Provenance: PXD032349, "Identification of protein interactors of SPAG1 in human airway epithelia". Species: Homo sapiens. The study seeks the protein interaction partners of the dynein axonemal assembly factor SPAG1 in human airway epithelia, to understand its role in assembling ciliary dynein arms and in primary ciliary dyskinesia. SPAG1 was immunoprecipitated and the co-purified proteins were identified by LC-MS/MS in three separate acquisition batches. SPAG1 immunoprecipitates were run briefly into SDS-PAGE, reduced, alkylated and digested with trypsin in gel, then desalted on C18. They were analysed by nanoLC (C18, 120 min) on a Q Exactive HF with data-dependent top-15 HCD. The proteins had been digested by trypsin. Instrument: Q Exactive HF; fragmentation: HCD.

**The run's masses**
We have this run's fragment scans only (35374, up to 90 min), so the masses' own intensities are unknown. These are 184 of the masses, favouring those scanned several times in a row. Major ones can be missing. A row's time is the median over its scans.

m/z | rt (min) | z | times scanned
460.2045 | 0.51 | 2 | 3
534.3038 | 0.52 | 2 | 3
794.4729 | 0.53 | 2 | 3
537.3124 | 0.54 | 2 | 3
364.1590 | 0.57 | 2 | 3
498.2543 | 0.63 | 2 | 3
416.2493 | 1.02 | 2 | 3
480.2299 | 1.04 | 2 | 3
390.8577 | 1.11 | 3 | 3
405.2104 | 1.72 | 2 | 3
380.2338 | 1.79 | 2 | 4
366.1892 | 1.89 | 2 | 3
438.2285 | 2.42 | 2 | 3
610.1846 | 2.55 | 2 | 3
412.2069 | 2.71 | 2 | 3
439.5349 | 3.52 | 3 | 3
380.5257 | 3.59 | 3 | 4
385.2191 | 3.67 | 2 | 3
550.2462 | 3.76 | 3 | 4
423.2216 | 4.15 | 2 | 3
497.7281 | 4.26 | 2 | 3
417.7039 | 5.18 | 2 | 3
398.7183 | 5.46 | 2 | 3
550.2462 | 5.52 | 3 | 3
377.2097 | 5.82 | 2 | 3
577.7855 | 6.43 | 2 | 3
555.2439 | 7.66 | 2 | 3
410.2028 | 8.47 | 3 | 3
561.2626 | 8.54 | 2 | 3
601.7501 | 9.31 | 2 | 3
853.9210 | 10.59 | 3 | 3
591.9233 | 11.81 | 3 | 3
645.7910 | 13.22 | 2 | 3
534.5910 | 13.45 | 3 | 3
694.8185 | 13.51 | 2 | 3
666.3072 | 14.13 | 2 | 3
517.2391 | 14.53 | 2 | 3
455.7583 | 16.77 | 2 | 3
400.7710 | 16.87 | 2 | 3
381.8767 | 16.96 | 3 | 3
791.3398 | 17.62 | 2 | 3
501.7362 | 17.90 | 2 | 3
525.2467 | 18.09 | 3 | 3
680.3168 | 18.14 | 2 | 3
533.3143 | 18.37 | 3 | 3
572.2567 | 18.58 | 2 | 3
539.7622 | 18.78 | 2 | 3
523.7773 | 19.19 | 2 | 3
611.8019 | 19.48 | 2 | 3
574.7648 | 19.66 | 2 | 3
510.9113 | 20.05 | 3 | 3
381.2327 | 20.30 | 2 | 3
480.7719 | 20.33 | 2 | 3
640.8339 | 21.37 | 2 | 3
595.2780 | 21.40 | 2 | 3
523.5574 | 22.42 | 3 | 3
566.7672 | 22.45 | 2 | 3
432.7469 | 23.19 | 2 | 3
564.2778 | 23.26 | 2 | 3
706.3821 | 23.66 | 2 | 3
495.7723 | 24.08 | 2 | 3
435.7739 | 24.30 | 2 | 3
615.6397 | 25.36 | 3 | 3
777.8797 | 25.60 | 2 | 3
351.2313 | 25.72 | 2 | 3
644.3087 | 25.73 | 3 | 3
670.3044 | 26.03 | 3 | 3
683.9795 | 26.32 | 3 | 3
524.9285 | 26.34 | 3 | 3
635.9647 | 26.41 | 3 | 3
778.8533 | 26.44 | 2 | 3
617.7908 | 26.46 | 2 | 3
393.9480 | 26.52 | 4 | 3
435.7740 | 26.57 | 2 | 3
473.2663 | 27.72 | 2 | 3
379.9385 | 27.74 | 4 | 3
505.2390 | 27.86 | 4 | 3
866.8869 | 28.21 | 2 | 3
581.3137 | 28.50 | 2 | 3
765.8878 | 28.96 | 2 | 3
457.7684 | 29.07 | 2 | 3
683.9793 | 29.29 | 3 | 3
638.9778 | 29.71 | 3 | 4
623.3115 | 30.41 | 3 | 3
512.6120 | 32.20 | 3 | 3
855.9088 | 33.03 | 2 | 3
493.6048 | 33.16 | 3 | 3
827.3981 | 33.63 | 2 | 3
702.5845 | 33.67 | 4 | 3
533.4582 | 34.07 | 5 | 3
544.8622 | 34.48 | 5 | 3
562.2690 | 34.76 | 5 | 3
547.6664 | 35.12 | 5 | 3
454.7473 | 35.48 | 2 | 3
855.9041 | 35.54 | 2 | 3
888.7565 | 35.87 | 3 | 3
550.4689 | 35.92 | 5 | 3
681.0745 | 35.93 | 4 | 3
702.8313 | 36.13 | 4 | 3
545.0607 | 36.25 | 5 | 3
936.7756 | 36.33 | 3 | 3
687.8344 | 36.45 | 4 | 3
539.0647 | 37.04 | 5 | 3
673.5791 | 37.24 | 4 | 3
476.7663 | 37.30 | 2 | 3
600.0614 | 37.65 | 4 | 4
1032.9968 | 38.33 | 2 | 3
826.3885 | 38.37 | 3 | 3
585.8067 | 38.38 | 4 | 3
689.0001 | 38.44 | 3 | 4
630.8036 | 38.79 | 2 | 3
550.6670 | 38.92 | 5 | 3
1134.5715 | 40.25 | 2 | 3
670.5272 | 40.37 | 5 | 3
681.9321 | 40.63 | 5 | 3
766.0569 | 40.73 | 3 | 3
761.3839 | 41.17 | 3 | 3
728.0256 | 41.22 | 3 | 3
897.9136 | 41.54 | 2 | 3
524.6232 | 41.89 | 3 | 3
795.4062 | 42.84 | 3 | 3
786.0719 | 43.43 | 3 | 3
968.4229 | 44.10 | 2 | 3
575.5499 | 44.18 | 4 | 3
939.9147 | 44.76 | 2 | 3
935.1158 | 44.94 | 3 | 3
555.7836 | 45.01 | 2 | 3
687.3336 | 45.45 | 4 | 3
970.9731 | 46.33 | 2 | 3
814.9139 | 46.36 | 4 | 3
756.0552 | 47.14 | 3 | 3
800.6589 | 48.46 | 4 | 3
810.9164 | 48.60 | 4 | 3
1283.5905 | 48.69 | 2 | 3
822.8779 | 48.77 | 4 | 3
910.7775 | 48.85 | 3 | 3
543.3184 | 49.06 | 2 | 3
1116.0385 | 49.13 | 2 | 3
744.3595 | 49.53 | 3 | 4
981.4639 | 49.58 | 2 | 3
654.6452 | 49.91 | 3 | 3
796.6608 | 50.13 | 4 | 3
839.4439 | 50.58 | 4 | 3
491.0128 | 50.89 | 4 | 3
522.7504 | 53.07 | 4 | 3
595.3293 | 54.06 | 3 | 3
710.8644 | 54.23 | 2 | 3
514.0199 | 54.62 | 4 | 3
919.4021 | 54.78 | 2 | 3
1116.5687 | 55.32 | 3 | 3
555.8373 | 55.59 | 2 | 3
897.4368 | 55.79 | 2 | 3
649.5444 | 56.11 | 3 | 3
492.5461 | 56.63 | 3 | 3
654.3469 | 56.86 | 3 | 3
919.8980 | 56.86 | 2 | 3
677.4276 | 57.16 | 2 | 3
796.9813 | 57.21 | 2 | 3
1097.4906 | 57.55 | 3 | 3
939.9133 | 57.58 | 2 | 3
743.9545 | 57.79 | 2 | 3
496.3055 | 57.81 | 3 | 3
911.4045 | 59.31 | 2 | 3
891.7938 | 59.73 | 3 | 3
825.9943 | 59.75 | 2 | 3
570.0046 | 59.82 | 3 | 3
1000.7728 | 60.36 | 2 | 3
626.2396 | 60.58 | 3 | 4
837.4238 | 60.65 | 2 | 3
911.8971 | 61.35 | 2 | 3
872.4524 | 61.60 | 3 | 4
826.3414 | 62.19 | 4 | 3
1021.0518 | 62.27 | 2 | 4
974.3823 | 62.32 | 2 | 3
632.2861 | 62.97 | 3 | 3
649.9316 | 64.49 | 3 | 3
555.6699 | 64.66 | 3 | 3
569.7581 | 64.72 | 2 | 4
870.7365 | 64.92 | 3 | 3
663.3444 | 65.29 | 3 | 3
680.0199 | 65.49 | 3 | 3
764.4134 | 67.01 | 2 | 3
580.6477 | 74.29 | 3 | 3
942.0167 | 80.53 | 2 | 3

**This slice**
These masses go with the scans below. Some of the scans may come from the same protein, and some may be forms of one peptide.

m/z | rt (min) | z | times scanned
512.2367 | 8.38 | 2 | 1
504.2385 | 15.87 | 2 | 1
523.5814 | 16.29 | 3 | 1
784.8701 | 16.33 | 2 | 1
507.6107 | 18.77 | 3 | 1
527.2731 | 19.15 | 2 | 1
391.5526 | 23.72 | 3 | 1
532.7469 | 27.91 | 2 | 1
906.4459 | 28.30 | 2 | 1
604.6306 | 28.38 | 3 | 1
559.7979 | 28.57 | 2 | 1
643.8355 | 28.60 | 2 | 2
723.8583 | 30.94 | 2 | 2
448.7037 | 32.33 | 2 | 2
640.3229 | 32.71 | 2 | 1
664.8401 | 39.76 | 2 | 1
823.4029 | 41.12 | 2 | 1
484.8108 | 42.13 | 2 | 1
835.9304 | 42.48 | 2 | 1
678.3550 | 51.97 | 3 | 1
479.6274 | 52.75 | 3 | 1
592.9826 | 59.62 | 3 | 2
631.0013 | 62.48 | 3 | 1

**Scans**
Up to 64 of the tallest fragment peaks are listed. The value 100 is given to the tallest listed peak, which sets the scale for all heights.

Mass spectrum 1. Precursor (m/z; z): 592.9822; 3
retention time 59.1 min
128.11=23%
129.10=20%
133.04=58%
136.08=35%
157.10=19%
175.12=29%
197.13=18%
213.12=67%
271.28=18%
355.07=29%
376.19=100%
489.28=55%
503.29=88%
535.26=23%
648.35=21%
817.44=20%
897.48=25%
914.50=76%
Top candidate: [Acetyl]-LGYILTC[Carbamidomethyl]PSNLGTGLR (prob. 0.40)
Interpreted peaks: a1 at 128.11; Imm-C(cam) at 133.04; Imm-Y at 136.08; y1 at 175.12; b2 at 213.12; b3 at 376.19; b4 at 489.28; y5 at 503.29; y8 at 817.44; y9-NH3 at 897.48; y9 at 914.50

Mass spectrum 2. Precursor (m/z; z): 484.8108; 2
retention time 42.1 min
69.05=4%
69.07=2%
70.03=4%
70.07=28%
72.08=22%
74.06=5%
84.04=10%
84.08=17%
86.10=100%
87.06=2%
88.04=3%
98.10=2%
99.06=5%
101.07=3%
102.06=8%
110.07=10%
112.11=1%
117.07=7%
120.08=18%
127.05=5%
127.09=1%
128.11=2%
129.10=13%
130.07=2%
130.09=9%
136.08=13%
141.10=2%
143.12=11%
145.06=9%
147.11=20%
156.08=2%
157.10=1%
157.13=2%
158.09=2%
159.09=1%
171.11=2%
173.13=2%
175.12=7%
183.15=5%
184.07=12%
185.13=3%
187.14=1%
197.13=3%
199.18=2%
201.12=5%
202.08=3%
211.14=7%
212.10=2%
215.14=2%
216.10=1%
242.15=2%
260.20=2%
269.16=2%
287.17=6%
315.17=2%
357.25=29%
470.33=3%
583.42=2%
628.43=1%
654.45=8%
Top candidate: GSGLALLPLK (prob. 0.99)
Interpreted peaks: Imm-P at 70.07; Imm-K-NH3 at 84.08; Imm-L/I at 86.10; a2 at 117.07; b2-H2O at 127.05; y1-H2O at 129.10; y1-NH3 at 130.09; internal GL-CO at 143.12; b2 at 145.06; y1 at 147.11; internal LA-CO at 157.13; internal GL at 171.11; internal LP-CO at 183.15; b3-H2O at 184.07; internal LA at 185.13; b3 at 202.08; internal LP at 211.14; internal GLA at 242.15; y2 at 260.20; a4 at 287.17; b4 at 315.17; y3 at 357.25; y4 at 470.33; y5 at 583.42; y6 at 654.45

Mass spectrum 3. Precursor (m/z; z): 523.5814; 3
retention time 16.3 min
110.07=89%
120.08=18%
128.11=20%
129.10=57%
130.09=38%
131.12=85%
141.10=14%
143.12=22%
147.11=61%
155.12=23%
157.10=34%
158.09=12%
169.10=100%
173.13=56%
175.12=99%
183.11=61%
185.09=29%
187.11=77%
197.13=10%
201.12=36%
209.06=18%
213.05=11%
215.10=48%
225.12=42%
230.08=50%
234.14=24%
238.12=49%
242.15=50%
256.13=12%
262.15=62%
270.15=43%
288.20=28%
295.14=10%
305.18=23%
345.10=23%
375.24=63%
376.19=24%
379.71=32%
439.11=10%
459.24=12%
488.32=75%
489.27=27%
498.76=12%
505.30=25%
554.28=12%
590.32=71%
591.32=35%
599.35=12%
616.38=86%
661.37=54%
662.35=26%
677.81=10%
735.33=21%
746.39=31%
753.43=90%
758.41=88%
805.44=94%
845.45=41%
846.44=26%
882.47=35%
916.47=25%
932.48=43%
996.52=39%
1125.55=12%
Top candidate: VDNDENEHQLSLR (prob. 0.99)
Interpreted peaks: Imm-H at 110.07; y1-NH3 at 158.09; y1 at 175.12; a2 at 187.11; b2 at 215.10; y2 at 288.20; internal DND at 345.10; y3 at 375.24; y4 at 488.32; y8++ at 498.76; y9-H2O++ at 554.28; y5-NH3 at 599.35; y5 at 616.38; y12++ at 735.33; y6 at 753.43; y7 at 882.47; y8 at 996.52; y9 at 1125.55

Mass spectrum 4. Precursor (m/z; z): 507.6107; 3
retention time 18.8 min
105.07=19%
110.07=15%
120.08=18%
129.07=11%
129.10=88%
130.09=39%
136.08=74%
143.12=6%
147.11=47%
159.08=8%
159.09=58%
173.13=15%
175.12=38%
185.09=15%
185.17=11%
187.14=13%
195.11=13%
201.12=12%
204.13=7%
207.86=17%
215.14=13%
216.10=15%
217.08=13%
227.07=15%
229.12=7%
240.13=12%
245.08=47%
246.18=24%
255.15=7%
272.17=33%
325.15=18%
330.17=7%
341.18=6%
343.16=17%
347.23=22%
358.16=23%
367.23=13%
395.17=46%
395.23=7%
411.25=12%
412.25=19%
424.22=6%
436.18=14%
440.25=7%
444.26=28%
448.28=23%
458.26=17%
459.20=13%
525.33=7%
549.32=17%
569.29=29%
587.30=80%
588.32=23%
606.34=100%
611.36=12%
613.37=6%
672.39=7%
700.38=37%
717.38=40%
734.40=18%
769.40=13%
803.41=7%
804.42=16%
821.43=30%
Top candidate: KTLDELSQGTTTVK (prob. 0.99)
Interpreted peaks: y1-H2O at 129.10; y1-NH3 at 130.09; y1 at 147.11; y2 at 246.18; internal TLD at 330.17; y3 at 347.23; internal LDE at 358.16; b4-H2O at 440.25; y4 at 448.28; b4 at 458.26; internal TLDE at 459.20; y5 at 549.32; b5-H2O at 569.29; b5 at 587.30; y6 at 606.34; a6 at 672.39; b6 at 700.38; y7-NH3 at 717.38; y7 at 734.40; y8-NH3 at 804.42; y8 at 821.43

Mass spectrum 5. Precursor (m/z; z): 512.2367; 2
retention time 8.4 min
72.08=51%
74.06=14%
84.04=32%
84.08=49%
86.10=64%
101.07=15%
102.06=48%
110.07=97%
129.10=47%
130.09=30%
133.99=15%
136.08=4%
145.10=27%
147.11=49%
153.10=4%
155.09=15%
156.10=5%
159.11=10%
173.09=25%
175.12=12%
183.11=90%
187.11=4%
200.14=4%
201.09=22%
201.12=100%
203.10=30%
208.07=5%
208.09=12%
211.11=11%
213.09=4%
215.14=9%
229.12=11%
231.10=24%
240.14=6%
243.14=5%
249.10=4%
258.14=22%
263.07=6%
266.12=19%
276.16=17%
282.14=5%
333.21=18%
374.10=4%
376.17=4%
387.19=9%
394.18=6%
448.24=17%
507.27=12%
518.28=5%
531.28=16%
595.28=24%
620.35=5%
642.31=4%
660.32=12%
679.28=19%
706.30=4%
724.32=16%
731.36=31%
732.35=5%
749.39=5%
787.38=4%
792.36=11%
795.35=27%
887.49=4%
Top candidate: EVAEM[Oxidation]DSVK (prob. 0.99)
Interpreted peaks: Imm-V at 72.08; Imm-E-H2O at 84.04; Imm-K-NH3 at 84.08; a1 at 102.06; y1-H2O at 129.10; y1-NH3 at 130.09; y1 at 147.11; a2 at 201.12; b2-H2O at 211.11; b2 at 229.12; b3-H2O at 282.14; y3 at 333.21; y4 at 448.24; y5-CH4SO at 531.28; y5 at 595.28; y6-CH4SO at 660.32; y6-H2O at 706.30; y6 at 724.32; y7-CH4SO at 731.36; y7 at 795.35

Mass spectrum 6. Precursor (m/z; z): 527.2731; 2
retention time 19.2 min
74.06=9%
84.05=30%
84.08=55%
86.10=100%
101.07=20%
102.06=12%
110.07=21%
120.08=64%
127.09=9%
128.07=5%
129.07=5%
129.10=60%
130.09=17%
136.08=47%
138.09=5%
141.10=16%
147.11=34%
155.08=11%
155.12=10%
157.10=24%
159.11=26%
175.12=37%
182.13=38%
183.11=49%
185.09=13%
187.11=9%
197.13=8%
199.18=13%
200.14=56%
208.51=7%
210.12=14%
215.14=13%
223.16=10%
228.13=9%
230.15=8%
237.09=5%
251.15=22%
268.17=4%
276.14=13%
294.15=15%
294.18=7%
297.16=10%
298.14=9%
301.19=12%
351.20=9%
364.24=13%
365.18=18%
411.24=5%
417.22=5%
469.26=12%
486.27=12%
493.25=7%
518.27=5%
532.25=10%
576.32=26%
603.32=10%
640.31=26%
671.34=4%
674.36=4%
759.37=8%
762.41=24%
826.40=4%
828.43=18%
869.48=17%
Top candidate: QVSVFQAM[Oxidation]K (prob. 0.99)
Interpreted peaks: Imm-Q-NH3 at 84.05; Imm-K-NH3 at 84.08; a1 at 101.07; Imm-F at 120.08; y1-H2O at 129.10; y1-NH3 at 130.09; y1 at 147.11; a2 at 200.14; b2-H2O at 210.12; b2 at 228.13; y2-CH4SO at 230.15; y2-H2O at 276.14; y2 at 294.15; b3-H2O at 297.16; b3-NH3 at 298.14; y3-CH4SO at 301.19; y3 at 365.18; y4 at 493.25; precursor-H2O++ at 518.27; y5-CH4SO at 576.32; y5 at 640.31; b6-H2O at 671.34; y7-CH4SO at 762.41; y7 at 826.40

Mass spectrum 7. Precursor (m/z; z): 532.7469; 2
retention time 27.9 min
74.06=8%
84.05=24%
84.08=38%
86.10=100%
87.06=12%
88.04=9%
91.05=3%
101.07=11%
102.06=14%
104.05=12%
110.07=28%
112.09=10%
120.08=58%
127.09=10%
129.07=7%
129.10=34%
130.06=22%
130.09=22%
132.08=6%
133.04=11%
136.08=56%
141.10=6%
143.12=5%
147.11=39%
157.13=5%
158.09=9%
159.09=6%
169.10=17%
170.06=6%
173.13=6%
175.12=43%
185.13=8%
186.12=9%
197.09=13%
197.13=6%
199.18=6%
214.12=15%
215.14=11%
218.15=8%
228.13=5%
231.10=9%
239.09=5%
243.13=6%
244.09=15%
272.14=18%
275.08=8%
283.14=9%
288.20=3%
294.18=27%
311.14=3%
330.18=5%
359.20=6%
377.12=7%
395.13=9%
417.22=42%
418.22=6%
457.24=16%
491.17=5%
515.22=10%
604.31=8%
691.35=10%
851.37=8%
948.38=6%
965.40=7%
Top candidate: VNC[Carbamidomethyl]SFYFK (prob. 0.99)
Interpreted peaks: Imm-K-NH3 at 84.08; Imm-N at 87.06; Imm-F at 120.08; y1-H2O at 129.10; y1-NH3 at 130.09; Imm-C(cam) at 133.04; Imm-Y at 136.08; y1 at 147.11; a2 at 186.12; b2-NH3 at 197.09; b2 at 214.12; y2 at 294.18; y3 at 457.24; y5 at 691.35

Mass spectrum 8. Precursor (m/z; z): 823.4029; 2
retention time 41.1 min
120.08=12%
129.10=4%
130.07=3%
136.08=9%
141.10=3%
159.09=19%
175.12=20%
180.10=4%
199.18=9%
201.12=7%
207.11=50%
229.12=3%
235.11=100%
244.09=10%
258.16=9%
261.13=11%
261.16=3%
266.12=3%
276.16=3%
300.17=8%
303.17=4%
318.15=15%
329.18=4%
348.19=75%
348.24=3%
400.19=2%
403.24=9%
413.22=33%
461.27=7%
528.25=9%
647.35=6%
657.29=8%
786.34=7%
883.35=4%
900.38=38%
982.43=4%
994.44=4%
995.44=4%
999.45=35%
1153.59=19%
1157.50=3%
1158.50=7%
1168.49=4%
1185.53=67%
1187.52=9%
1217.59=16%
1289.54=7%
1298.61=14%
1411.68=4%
Top candidate: SFLIWVNEEDHTR (prob. 0.99)
Interpreted peaks: Imm-F at 120.08; Imm-W at 159.09; y1 at 175.12; a2 at 207.11; b2 at 235.11; internal NE at 244.09; y2-H2O at 258.16; internal FL at 261.16; y2 at 276.16; internal IW at 300.17; b3 at 348.19; y3 at 413.22; b4 at 461.27; y4 at 528.25; b5 at 647.35; y5 at 657.29; y6 at 786.34; y7-NH3 at 883.35; y7 at 900.38; y8-NH3 at 982.43; y8 at 999.45; y9-NH3 at 1168.49; y9 at 1185.53; y10 at 1298.61; y11 at 1411.68

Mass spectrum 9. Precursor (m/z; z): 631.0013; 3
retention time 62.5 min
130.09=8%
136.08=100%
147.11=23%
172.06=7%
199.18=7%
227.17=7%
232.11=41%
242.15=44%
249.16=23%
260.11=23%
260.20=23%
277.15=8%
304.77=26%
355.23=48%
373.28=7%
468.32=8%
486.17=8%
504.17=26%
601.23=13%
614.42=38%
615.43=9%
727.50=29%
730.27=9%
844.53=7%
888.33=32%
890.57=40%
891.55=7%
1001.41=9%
Top candidate: C[Carbamidomethyl]VEDPETGLYLLQIIK (prob. 0.99)
Interpreted peaks: y1-NH3 at 130.09; Imm-Y at 136.08; y1 at 147.11; internal LL-CO at 199.18; internal LL at 227.17; a2 at 232.11; internal LQ at 242.15; internal LY-CO at 249.16; b2 at 260.11; y2 at 260.20; internal LY at 277.15; internal LLQ at 355.23; y3 at 373.28; internal LLQI at 468.32; b4-H2O at 486.17; b4 at 504.17; b5 at 601.23; y5 at 614.42; y6 at 727.50; b6 at 730.27; b8 at 888.33; y7 at 890.57; b9 at 1001.41

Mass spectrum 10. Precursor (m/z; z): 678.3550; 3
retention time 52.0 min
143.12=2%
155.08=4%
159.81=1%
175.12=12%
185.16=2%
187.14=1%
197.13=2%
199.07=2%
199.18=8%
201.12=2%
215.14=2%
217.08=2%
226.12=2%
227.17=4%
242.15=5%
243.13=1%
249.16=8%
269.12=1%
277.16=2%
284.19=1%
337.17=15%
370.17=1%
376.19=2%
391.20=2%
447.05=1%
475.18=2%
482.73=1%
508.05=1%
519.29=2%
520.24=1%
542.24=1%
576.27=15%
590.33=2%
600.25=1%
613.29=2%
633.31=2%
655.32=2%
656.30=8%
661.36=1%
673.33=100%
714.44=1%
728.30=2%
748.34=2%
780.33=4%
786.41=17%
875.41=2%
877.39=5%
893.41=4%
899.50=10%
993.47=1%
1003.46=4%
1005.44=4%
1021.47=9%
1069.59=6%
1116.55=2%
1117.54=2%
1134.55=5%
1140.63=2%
Top candidate: YLQGTGC[Carbamidomethyl]IAGLLLPGSQER (prob. 0.99)
Interpreted peaks: internal PG at 155.08; y1 at 175.12; internal LL-CO at 199.18; internal LL at 227.17; internal LQ at 242.15; a2 at 249.16; b2 at 277.16; internal GLL at 284.19; y6++ at 337.17; internal PGSQ at 370.17; y5 at 576.27; y6-H2O at 655.32; y6-NH3 at 656.30; y6 at 673.33; b7 at 780.33; y7 at 786.41; b8-H2O at 875.41; b8 at 893.41; y8 at 899.50; b10-H2O at 1003.46; b10 at 1021.47; y10 at 1069.59; b11-H2O at 1116.55; b11-NH3 at 1117.54; b11 at 1134.55; y11 at 1140.63

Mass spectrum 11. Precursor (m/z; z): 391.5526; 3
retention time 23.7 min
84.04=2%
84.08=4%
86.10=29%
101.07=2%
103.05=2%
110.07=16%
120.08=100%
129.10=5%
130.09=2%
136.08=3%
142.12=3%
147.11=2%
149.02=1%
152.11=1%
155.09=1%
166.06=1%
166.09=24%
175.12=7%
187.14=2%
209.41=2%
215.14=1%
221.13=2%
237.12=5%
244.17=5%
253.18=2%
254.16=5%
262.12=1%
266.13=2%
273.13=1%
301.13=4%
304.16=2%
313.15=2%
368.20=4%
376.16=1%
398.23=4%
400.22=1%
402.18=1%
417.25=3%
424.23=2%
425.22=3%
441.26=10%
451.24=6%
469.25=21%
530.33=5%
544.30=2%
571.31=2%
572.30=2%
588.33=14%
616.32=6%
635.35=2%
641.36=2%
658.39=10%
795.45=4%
Top candidate: LTYHQLLER (prob. 0.99)
Interpreted peaks: Imm-E-H2O at 84.04; Imm-L/I at 86.10; Imm-Q at 101.07; Imm-H at 110.07; Imm-Y at 136.08; y1 at 175.12; a2 at 187.14; b2 at 215.14; y2 at 304.16; b5-H2O++ at 313.15; y6++ at 398.23; y3-NH3 at 400.22; internal TYH at 402.18; y3 at 417.25; y4 at 530.33; y5-NH3 at 641.36; y5 at 658.39; y6 at 795.45

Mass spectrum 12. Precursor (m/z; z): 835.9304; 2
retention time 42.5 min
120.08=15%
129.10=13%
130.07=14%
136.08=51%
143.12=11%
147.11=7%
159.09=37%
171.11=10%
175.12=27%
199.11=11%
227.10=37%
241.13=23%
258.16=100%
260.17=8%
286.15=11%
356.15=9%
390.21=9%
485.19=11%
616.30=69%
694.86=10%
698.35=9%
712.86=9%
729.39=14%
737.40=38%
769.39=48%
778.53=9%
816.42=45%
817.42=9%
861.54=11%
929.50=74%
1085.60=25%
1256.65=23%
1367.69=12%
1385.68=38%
Top candidate: WVEGNGVLSLPEGTGR (prob. 0.99)
Interpreted peaks: Imm-W at 159.09; y1 at 175.12; internal PE-CO at 199.11; internal PE at 227.10; a2 at 258.16; b2 at 286.15; y4 at 390.21; y6 at 616.30; y7 at 729.39; y8 at 816.42; y9 at 929.50; y11 at 1085.60; y13 at 1256.65; y14-H2O at 1367.69; y14 at 1385.68

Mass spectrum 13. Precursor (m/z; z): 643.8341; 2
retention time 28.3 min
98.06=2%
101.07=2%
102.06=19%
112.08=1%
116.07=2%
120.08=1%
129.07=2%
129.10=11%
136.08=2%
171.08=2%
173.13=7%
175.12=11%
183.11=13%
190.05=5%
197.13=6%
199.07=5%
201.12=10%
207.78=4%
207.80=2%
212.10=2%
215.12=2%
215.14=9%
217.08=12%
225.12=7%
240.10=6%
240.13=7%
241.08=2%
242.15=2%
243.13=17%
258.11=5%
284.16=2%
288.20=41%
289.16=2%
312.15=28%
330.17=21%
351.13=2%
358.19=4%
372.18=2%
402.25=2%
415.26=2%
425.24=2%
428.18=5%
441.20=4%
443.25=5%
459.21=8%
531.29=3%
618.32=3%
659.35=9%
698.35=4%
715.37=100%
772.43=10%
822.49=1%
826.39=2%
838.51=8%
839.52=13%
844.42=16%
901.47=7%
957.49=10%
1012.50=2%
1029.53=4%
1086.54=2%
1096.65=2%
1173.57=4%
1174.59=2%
Top candidate: LSELEPGTGDLR (prob. 0.99)
Interpreted peaks: Imm-E at 102.06; a2 at 173.13; y1 at 175.12; b2-H2O at 183.11; internal SE-H2O at 199.07; b2 at 201.12; internal EL-CO at 215.14; internal SE at 217.08; internal EL-H2O at 225.12; internal EL at 243.13; y2 at 288.20; b3-H2O at 312.15; b3 at 330.17; y7++ at 358.19; internal ELE at 372.18; a4 at 415.26; b4-H2O at 425.24; internal PGTGD at 428.18; b4 at 443.25; internal SELE at 459.21; y6 at 618.32; y7-NH3 at 698.35; y7 at 715.37; y8-H2O at 826.39; y8 at 844.42; y9 at 957.49; y10 at 1086.54; y11 at 1173.57

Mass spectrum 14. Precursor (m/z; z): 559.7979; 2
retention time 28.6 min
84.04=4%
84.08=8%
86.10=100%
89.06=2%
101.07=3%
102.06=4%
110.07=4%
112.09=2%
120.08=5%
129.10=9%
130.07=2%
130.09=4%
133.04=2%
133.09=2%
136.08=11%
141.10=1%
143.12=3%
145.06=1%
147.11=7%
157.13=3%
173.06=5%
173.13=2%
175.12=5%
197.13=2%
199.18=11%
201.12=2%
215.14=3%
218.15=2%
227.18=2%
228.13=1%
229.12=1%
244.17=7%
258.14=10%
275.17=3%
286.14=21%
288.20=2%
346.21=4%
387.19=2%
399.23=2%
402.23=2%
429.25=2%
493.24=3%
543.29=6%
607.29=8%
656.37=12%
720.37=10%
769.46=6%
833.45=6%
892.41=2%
Top candidate: DGLILNM[Oxidation]AGAK (prob. 0.99)
Interpreted peaks: Imm-K-NH3 at 84.08; Imm-L/I at 86.10; y1-H2O at 129.10; y1-NH3 at 130.09; a2 at 145.06; y1 at 147.11; b2 at 173.06; internal LI-CO at 199.18; y2-NH3 at 201.12; y2 at 218.15; internal LI at 227.18; internal LN at 228.13; a3 at 258.14; y3 at 275.17; b3 at 286.14; y4 at 346.21; b4 at 399.23; y5-CH4SO at 429.25; y5 at 493.24; y6-CH4SO at 543.29; y6 at 607.29; y7-CH4SO at 656.37; y7 at 720.37; y8-CH4SO at 769.46; y8 at 833.45

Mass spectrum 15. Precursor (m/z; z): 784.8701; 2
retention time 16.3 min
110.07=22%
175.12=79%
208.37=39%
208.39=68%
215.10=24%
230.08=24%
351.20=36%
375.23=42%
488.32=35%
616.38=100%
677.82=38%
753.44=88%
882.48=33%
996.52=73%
Same neutral mass as scan 3, in a different charge state and at about the same time. Shared peaks include scan 3's b2, y1, y3, y4, y5, y6, y7 and y8.
Top candidate: VDNDENEHQLSLR (prob. 0.99)
Interpreted peaks: Imm-H at 110.07; y1 at 175.12; b2 at 215.10; internal DN at 230.08; y3 at 375.23; y4 at 488.32; y5 at 616.38; y11++ at 677.82; y6 at 753.44; y7 at 882.48; y8 at 996.52

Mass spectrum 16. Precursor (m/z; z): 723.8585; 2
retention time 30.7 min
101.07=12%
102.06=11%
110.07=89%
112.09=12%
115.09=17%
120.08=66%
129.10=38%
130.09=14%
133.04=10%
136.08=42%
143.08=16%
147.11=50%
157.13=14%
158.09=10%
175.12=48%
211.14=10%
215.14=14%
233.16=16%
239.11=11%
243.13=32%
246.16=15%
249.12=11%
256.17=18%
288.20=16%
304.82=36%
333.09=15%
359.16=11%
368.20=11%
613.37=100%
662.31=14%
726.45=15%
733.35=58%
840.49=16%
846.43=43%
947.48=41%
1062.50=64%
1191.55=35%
Top candidate: AALEDTLAETE[Carbamidomethyl]AR (prob. 0.35); alternatively AALEDTLAE[Carbamidomethyl]TEAR (prob. 0.35)
Interpreted peaks, taking the likeliest candidate: Imm-E at 102.06; Imm-R-NH3 at 112.09; a2 at 115.09; b2 at 143.08; y1-NH3 at 158.09; y1 at 175.12; y2 at 246.16; b3 at 256.17; y5 at 662.31; y6 at 733.35; y7 at 846.43; y8 at 947.48; y9 at 1062.50; y10 at 1191.55

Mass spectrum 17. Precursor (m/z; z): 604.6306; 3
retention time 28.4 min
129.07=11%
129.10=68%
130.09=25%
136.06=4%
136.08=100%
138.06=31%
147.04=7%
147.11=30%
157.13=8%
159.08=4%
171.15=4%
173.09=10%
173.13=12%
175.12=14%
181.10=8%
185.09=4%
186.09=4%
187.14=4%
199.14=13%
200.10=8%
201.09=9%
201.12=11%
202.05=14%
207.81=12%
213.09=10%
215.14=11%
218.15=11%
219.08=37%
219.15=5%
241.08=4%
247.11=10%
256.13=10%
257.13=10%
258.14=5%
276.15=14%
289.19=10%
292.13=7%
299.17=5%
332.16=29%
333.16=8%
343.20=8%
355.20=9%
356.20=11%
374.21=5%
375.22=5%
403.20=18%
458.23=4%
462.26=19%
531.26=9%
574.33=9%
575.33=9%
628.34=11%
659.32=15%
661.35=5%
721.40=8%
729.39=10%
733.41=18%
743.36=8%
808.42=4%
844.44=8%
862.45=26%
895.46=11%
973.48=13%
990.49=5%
Top candidate: AM[Oxidation]LAQQYQEGTLSVEK (prob. 0.99)
Interpreted peaks: y1-H2O at 129.10; y1-NH3 at 130.09; Imm-Y at 136.08; y1 at 147.11; internal GT at 159.08; internal LS-CO at 173.13; internal TL-CO at 187.14; internal AQ at 200.10; internal LS at 201.12; internal TL at 215.14; b2 at 219.08; y2-H2O at 258.14; y2 at 276.15; internal QY at 292.13; b3 at 332.16; y3 at 375.22; b4 at 403.20; y4 at 462.26; b5 at 531.26; y5 at 575.33; b6 at 659.32; y7 at 733.41; y8-H2O at 844.44; y8 at 862.45; y9-NH3 at 973.48; y9 at 990.49

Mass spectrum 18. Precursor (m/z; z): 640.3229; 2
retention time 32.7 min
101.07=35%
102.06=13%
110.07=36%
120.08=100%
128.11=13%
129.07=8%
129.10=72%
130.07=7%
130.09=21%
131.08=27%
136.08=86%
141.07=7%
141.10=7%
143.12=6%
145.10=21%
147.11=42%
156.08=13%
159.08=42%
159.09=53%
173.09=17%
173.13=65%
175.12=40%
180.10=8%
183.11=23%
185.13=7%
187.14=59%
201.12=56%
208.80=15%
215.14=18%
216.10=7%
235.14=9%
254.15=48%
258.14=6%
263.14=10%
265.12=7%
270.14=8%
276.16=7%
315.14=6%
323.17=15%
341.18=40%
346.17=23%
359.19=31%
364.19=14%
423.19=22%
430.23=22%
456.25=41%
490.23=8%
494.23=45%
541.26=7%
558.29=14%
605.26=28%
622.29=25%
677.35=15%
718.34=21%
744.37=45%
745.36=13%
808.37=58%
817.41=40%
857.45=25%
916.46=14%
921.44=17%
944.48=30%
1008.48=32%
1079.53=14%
Top candidate: ASLSLWQAM[Oxidation]EK (prob. 0.99)
Interpreted peaks: Imm-Q at 101.07; Imm-E at 102.06; y1-H2O at 129.10; y1-NH3 at 130.09; a2 at 131.08; b2-H2O at 141.07; y1 at 147.11; b2 at 159.08; Imm-W at 159.09; b3-H2O at 254.15; y2-H2O at 258.14; y2 at 276.16; b4-H2O at 341.18; b4 at 359.19; y3 at 423.19; y4-CH4SO at 430.23; y4 at 494.23; y5-CH4SO at 558.29; y5-NH3 at 605.26; y5 at 622.29; y6-CH4SO at 744.37; y6 at 808.37; b8 at 857.45; y7 at 921.44; y8-CH4SO at 944.48; y8 at 1008.48

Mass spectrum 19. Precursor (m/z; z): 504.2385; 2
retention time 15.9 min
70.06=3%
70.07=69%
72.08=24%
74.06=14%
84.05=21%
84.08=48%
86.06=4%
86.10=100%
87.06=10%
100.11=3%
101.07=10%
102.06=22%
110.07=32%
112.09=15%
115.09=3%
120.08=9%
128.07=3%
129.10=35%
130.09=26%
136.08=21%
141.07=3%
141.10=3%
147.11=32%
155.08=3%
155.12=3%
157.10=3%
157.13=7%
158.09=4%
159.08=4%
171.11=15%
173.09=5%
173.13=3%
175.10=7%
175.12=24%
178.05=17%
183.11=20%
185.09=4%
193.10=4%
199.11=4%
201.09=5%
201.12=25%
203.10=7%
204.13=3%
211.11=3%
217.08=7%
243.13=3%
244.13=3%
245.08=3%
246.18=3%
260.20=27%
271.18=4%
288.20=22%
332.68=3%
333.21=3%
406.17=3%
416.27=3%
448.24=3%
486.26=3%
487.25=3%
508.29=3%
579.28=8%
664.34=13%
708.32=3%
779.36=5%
Relative to scan 5, this peptide measures about 16.00 Da lighter. Shared peaks include scan 5's y1, y3 and y4. Moved by the same mass: scan 5's y5 to 579.28, y6 to 708.32, y7 to 779.36.
Top candidate: EVAEMDSVK (prob. 0.99)
Interpreted peaks: Imm-V at 72.08; Imm-E-H2O at 84.05; Imm-K-NH3 at 84.08; a1 at 102.06; y1-H2O at 129.10; y1-NH3 at 130.09; y1 at 147.11; a2 at 201.12; b2-H2O at 211.11; y2 at 246.18; y3 at 333.21; y4 at 448.24; y5 at 579.28; y6 at 708.32; y7 at 779.36

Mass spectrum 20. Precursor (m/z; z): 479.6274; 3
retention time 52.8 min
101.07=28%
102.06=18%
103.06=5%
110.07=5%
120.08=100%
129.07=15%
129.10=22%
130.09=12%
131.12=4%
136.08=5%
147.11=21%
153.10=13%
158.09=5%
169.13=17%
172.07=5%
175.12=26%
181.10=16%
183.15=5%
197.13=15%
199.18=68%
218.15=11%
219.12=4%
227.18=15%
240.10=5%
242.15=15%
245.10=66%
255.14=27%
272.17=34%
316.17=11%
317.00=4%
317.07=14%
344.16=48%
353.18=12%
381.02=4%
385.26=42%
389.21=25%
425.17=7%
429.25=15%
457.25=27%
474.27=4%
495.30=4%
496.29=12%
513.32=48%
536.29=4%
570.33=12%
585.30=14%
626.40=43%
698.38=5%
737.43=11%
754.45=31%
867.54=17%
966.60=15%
Top candidate: LLPM[Oxidation]VIQLQLPR (prob. 0.99)
Interpreted peaks: Imm-Q at 101.07; y1-NH3 at 158.09; y1 at 175.12; a2 at 199.18; b2 at 227.18; internal IQ at 242.15; internal PM[Oxidation] at 245.10; y2-NH3 at 255.14; y2 at 272.17; internal PM[Oxidation]V at 344.16; y3 at 385.26; internal LPM[Oxidation]V at 457.25; y4-NH3 at 496.29; y4 at 513.32; b5 at 570.33; internal PM[Oxidation]VIQ at 585.30; y5 at 626.40; y6-NH3 at 737.43; y6 at 754.45; y7 at 867.54; y8 at 966.60

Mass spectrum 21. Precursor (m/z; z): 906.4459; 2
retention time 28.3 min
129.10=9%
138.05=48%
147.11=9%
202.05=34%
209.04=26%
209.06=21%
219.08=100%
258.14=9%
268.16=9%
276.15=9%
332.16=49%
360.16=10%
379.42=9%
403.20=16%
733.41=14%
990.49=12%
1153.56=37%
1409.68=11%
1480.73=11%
The same neutral mass as scan 17, in a different charge state and at about the same time. The peaks in common include that scan's b2, b3, b4, y1, y2 and y7.
Top candidate: AM[Oxidation]LAQQYQEGTLSVEK (prob. 0.90)
Interpreted peaks: y1-H2O at 129.10; y1 at 147.11; b2 at 219.08; y2-H2O at 258.14; b3-CH4SO at 268.16; y2 at 276.15; b3 at 332.16; b4 at 403.20; y7 at 733.41; y10 at 1153.56; y12 at 1409.68; y13 at 1480.73

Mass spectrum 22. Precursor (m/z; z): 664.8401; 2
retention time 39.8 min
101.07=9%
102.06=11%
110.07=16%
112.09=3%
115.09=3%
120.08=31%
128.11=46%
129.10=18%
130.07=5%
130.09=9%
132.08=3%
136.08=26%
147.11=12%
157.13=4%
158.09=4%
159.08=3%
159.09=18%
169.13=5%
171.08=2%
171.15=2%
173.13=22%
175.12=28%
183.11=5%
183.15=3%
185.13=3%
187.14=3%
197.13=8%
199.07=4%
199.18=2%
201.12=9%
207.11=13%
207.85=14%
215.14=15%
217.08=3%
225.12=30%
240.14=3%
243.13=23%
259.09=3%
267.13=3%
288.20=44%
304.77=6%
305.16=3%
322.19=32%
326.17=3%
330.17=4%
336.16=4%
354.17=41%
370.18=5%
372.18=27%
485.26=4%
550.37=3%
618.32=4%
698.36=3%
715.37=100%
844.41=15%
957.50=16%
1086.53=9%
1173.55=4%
Against scan 13, the neutral mass is about 42.01 Da heavier. Recurring here: that scan's y1, y2, y6, y7, y8, y9 and y10. Moved by the same mass: scan 13's b2 to 243.13, b3 to 372.18, b4 to 485.26.
Top candidate: [Acetyl]-LSELEPGTGDLR (prob. 0.85)
Interpreted peaks: Imm-E at 102.06; Imm-R-NH3 at 112.09; a1 at 128.11; y1-NH3 at 158.09; y1 at 175.12; internal SE-H2O at 199.07; a2 at 215.14; internal SE at 217.08; b2-H2O at 225.12; b2 at 243.13; y2 at 288.20; internal SEL at 330.17; b3-H2O at 354.17; b3 at 372.18; b4 at 485.26; y6 at 618.32; y7-NH3 at 698.36; y7 at 715.37; y8 at 844.41; y9 at 957.50; y10 at 1086.53

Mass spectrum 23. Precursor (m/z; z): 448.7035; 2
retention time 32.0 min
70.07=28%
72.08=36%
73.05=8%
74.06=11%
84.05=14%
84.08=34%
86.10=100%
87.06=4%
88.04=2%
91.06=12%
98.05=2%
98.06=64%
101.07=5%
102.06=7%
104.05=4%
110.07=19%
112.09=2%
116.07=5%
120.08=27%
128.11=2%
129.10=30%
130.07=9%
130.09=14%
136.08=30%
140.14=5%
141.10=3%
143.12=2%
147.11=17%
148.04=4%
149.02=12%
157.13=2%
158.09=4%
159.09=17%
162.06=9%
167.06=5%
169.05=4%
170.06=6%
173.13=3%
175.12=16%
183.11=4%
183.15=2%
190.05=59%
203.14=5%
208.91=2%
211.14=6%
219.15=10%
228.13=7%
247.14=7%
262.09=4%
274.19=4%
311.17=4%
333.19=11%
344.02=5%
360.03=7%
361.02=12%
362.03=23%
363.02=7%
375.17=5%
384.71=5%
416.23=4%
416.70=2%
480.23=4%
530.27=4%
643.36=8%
Top candidate: [Acetyl]-M[Oxidation]VGAM[Oxidation]WK (prob. 0.95)
Interpreted peaks: Imm-V at 72.08; Imm-K-NH3 at 84.08; Imm-M at 104.05; y1-H2O at 129.10; y1-NH3 at 130.09; y1 at 147.11; Imm-W at 159.09; a1 at 162.06; b1 at 190.05; internal VGA at 228.13; y2 at 333.19; internal VGAM[Oxidation] at 375.17; precursor-CH4SO++ at 416.70; y3 at 480.23; y6-CH4SO at 643.36

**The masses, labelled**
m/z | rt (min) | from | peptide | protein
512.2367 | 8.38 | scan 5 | EVAEM[Oxidation]DSVK | EPPK1
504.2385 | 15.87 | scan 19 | EVAEMDSVK | EPPK1
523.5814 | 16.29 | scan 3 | VDNDENEHQLSLR | NPM1
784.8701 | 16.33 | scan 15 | VDNDENEHQLSLR | NPM1
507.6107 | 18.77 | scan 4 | KTLDELSQGTTTVK | EPPK1
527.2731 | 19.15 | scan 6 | QVSVFQAM[Oxidation]K | EPPK1
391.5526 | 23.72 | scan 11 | LTYHQLLER | EPPK1
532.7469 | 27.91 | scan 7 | VNC[Carbamidomethyl]SFYFK | U2AF1 (or a close relative)
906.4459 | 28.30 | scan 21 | AM[Oxidation]LAQQYQEGTLSVEK | EPPK1
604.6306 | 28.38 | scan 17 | AM[Oxidation]LAQQYQEGTLSVEK | EPPK1
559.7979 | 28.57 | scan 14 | DGLILNM[Oxidation]AGAK | ALOX15
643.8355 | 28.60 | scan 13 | LSELEPGTGDLR | EPPK1
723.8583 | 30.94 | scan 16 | AALEDTLAETE[Carbamidomethyl]AR (only a guess) | KRT19 (or a close relative), if the peptide is right
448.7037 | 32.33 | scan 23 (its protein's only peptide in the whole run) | [Acetyl]-M[Oxidation]VGAM[Oxidation]WK | CPVL (rests on one peptide)
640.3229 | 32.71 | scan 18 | ASLSLWQAM[Oxidation]EK | EPPK1
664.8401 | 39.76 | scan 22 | [Acetyl]-LSELEPGTGDLR | EPPK1
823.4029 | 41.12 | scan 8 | SFLIWVNEEDHTR | CKMT1A
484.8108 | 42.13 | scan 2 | GSGLALLPLK | EPPK1
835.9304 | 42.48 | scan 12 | WVEGNGVLSLPEGTGR | ALOX15
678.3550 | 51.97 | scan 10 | YLQGTGC[Carbamidomethyl]IAGLLLPGSQER | EPPK1
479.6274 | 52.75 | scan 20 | LLPM[Oxidation]VIQLQLPR | ALOX15
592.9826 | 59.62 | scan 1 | [Acetyl]-LGYILTC[Carbamidomethyl]PSNLGTGLR (only a guess) | CKMT1A (or a close relative), if the peptide is right
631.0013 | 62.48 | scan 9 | C[Carbamidomethyl]VEDPETGLYLLQIIK | EPPK1

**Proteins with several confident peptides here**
- Scans 2, 4, 5, 6, 9, 10, 11, 13, 17, 18, 19, 21 and 22: 10 peptides of Epiplakin (EPPK1, P58107). These scans cover residues 188-199, 209-217, 223-232, 525-540, 605-623, 1019-1027, 1334-1344, 1542-1564 and 1746-1761 of its 5088 residues.
- Scans 12, 14 and 20: 3 peptides of Polyunsaturated fatty acid lipoxygenase ALOX15 (ALOX15, P16050). These scans cover residues 99-114, 146-156 and 311-322 of its 662 residues.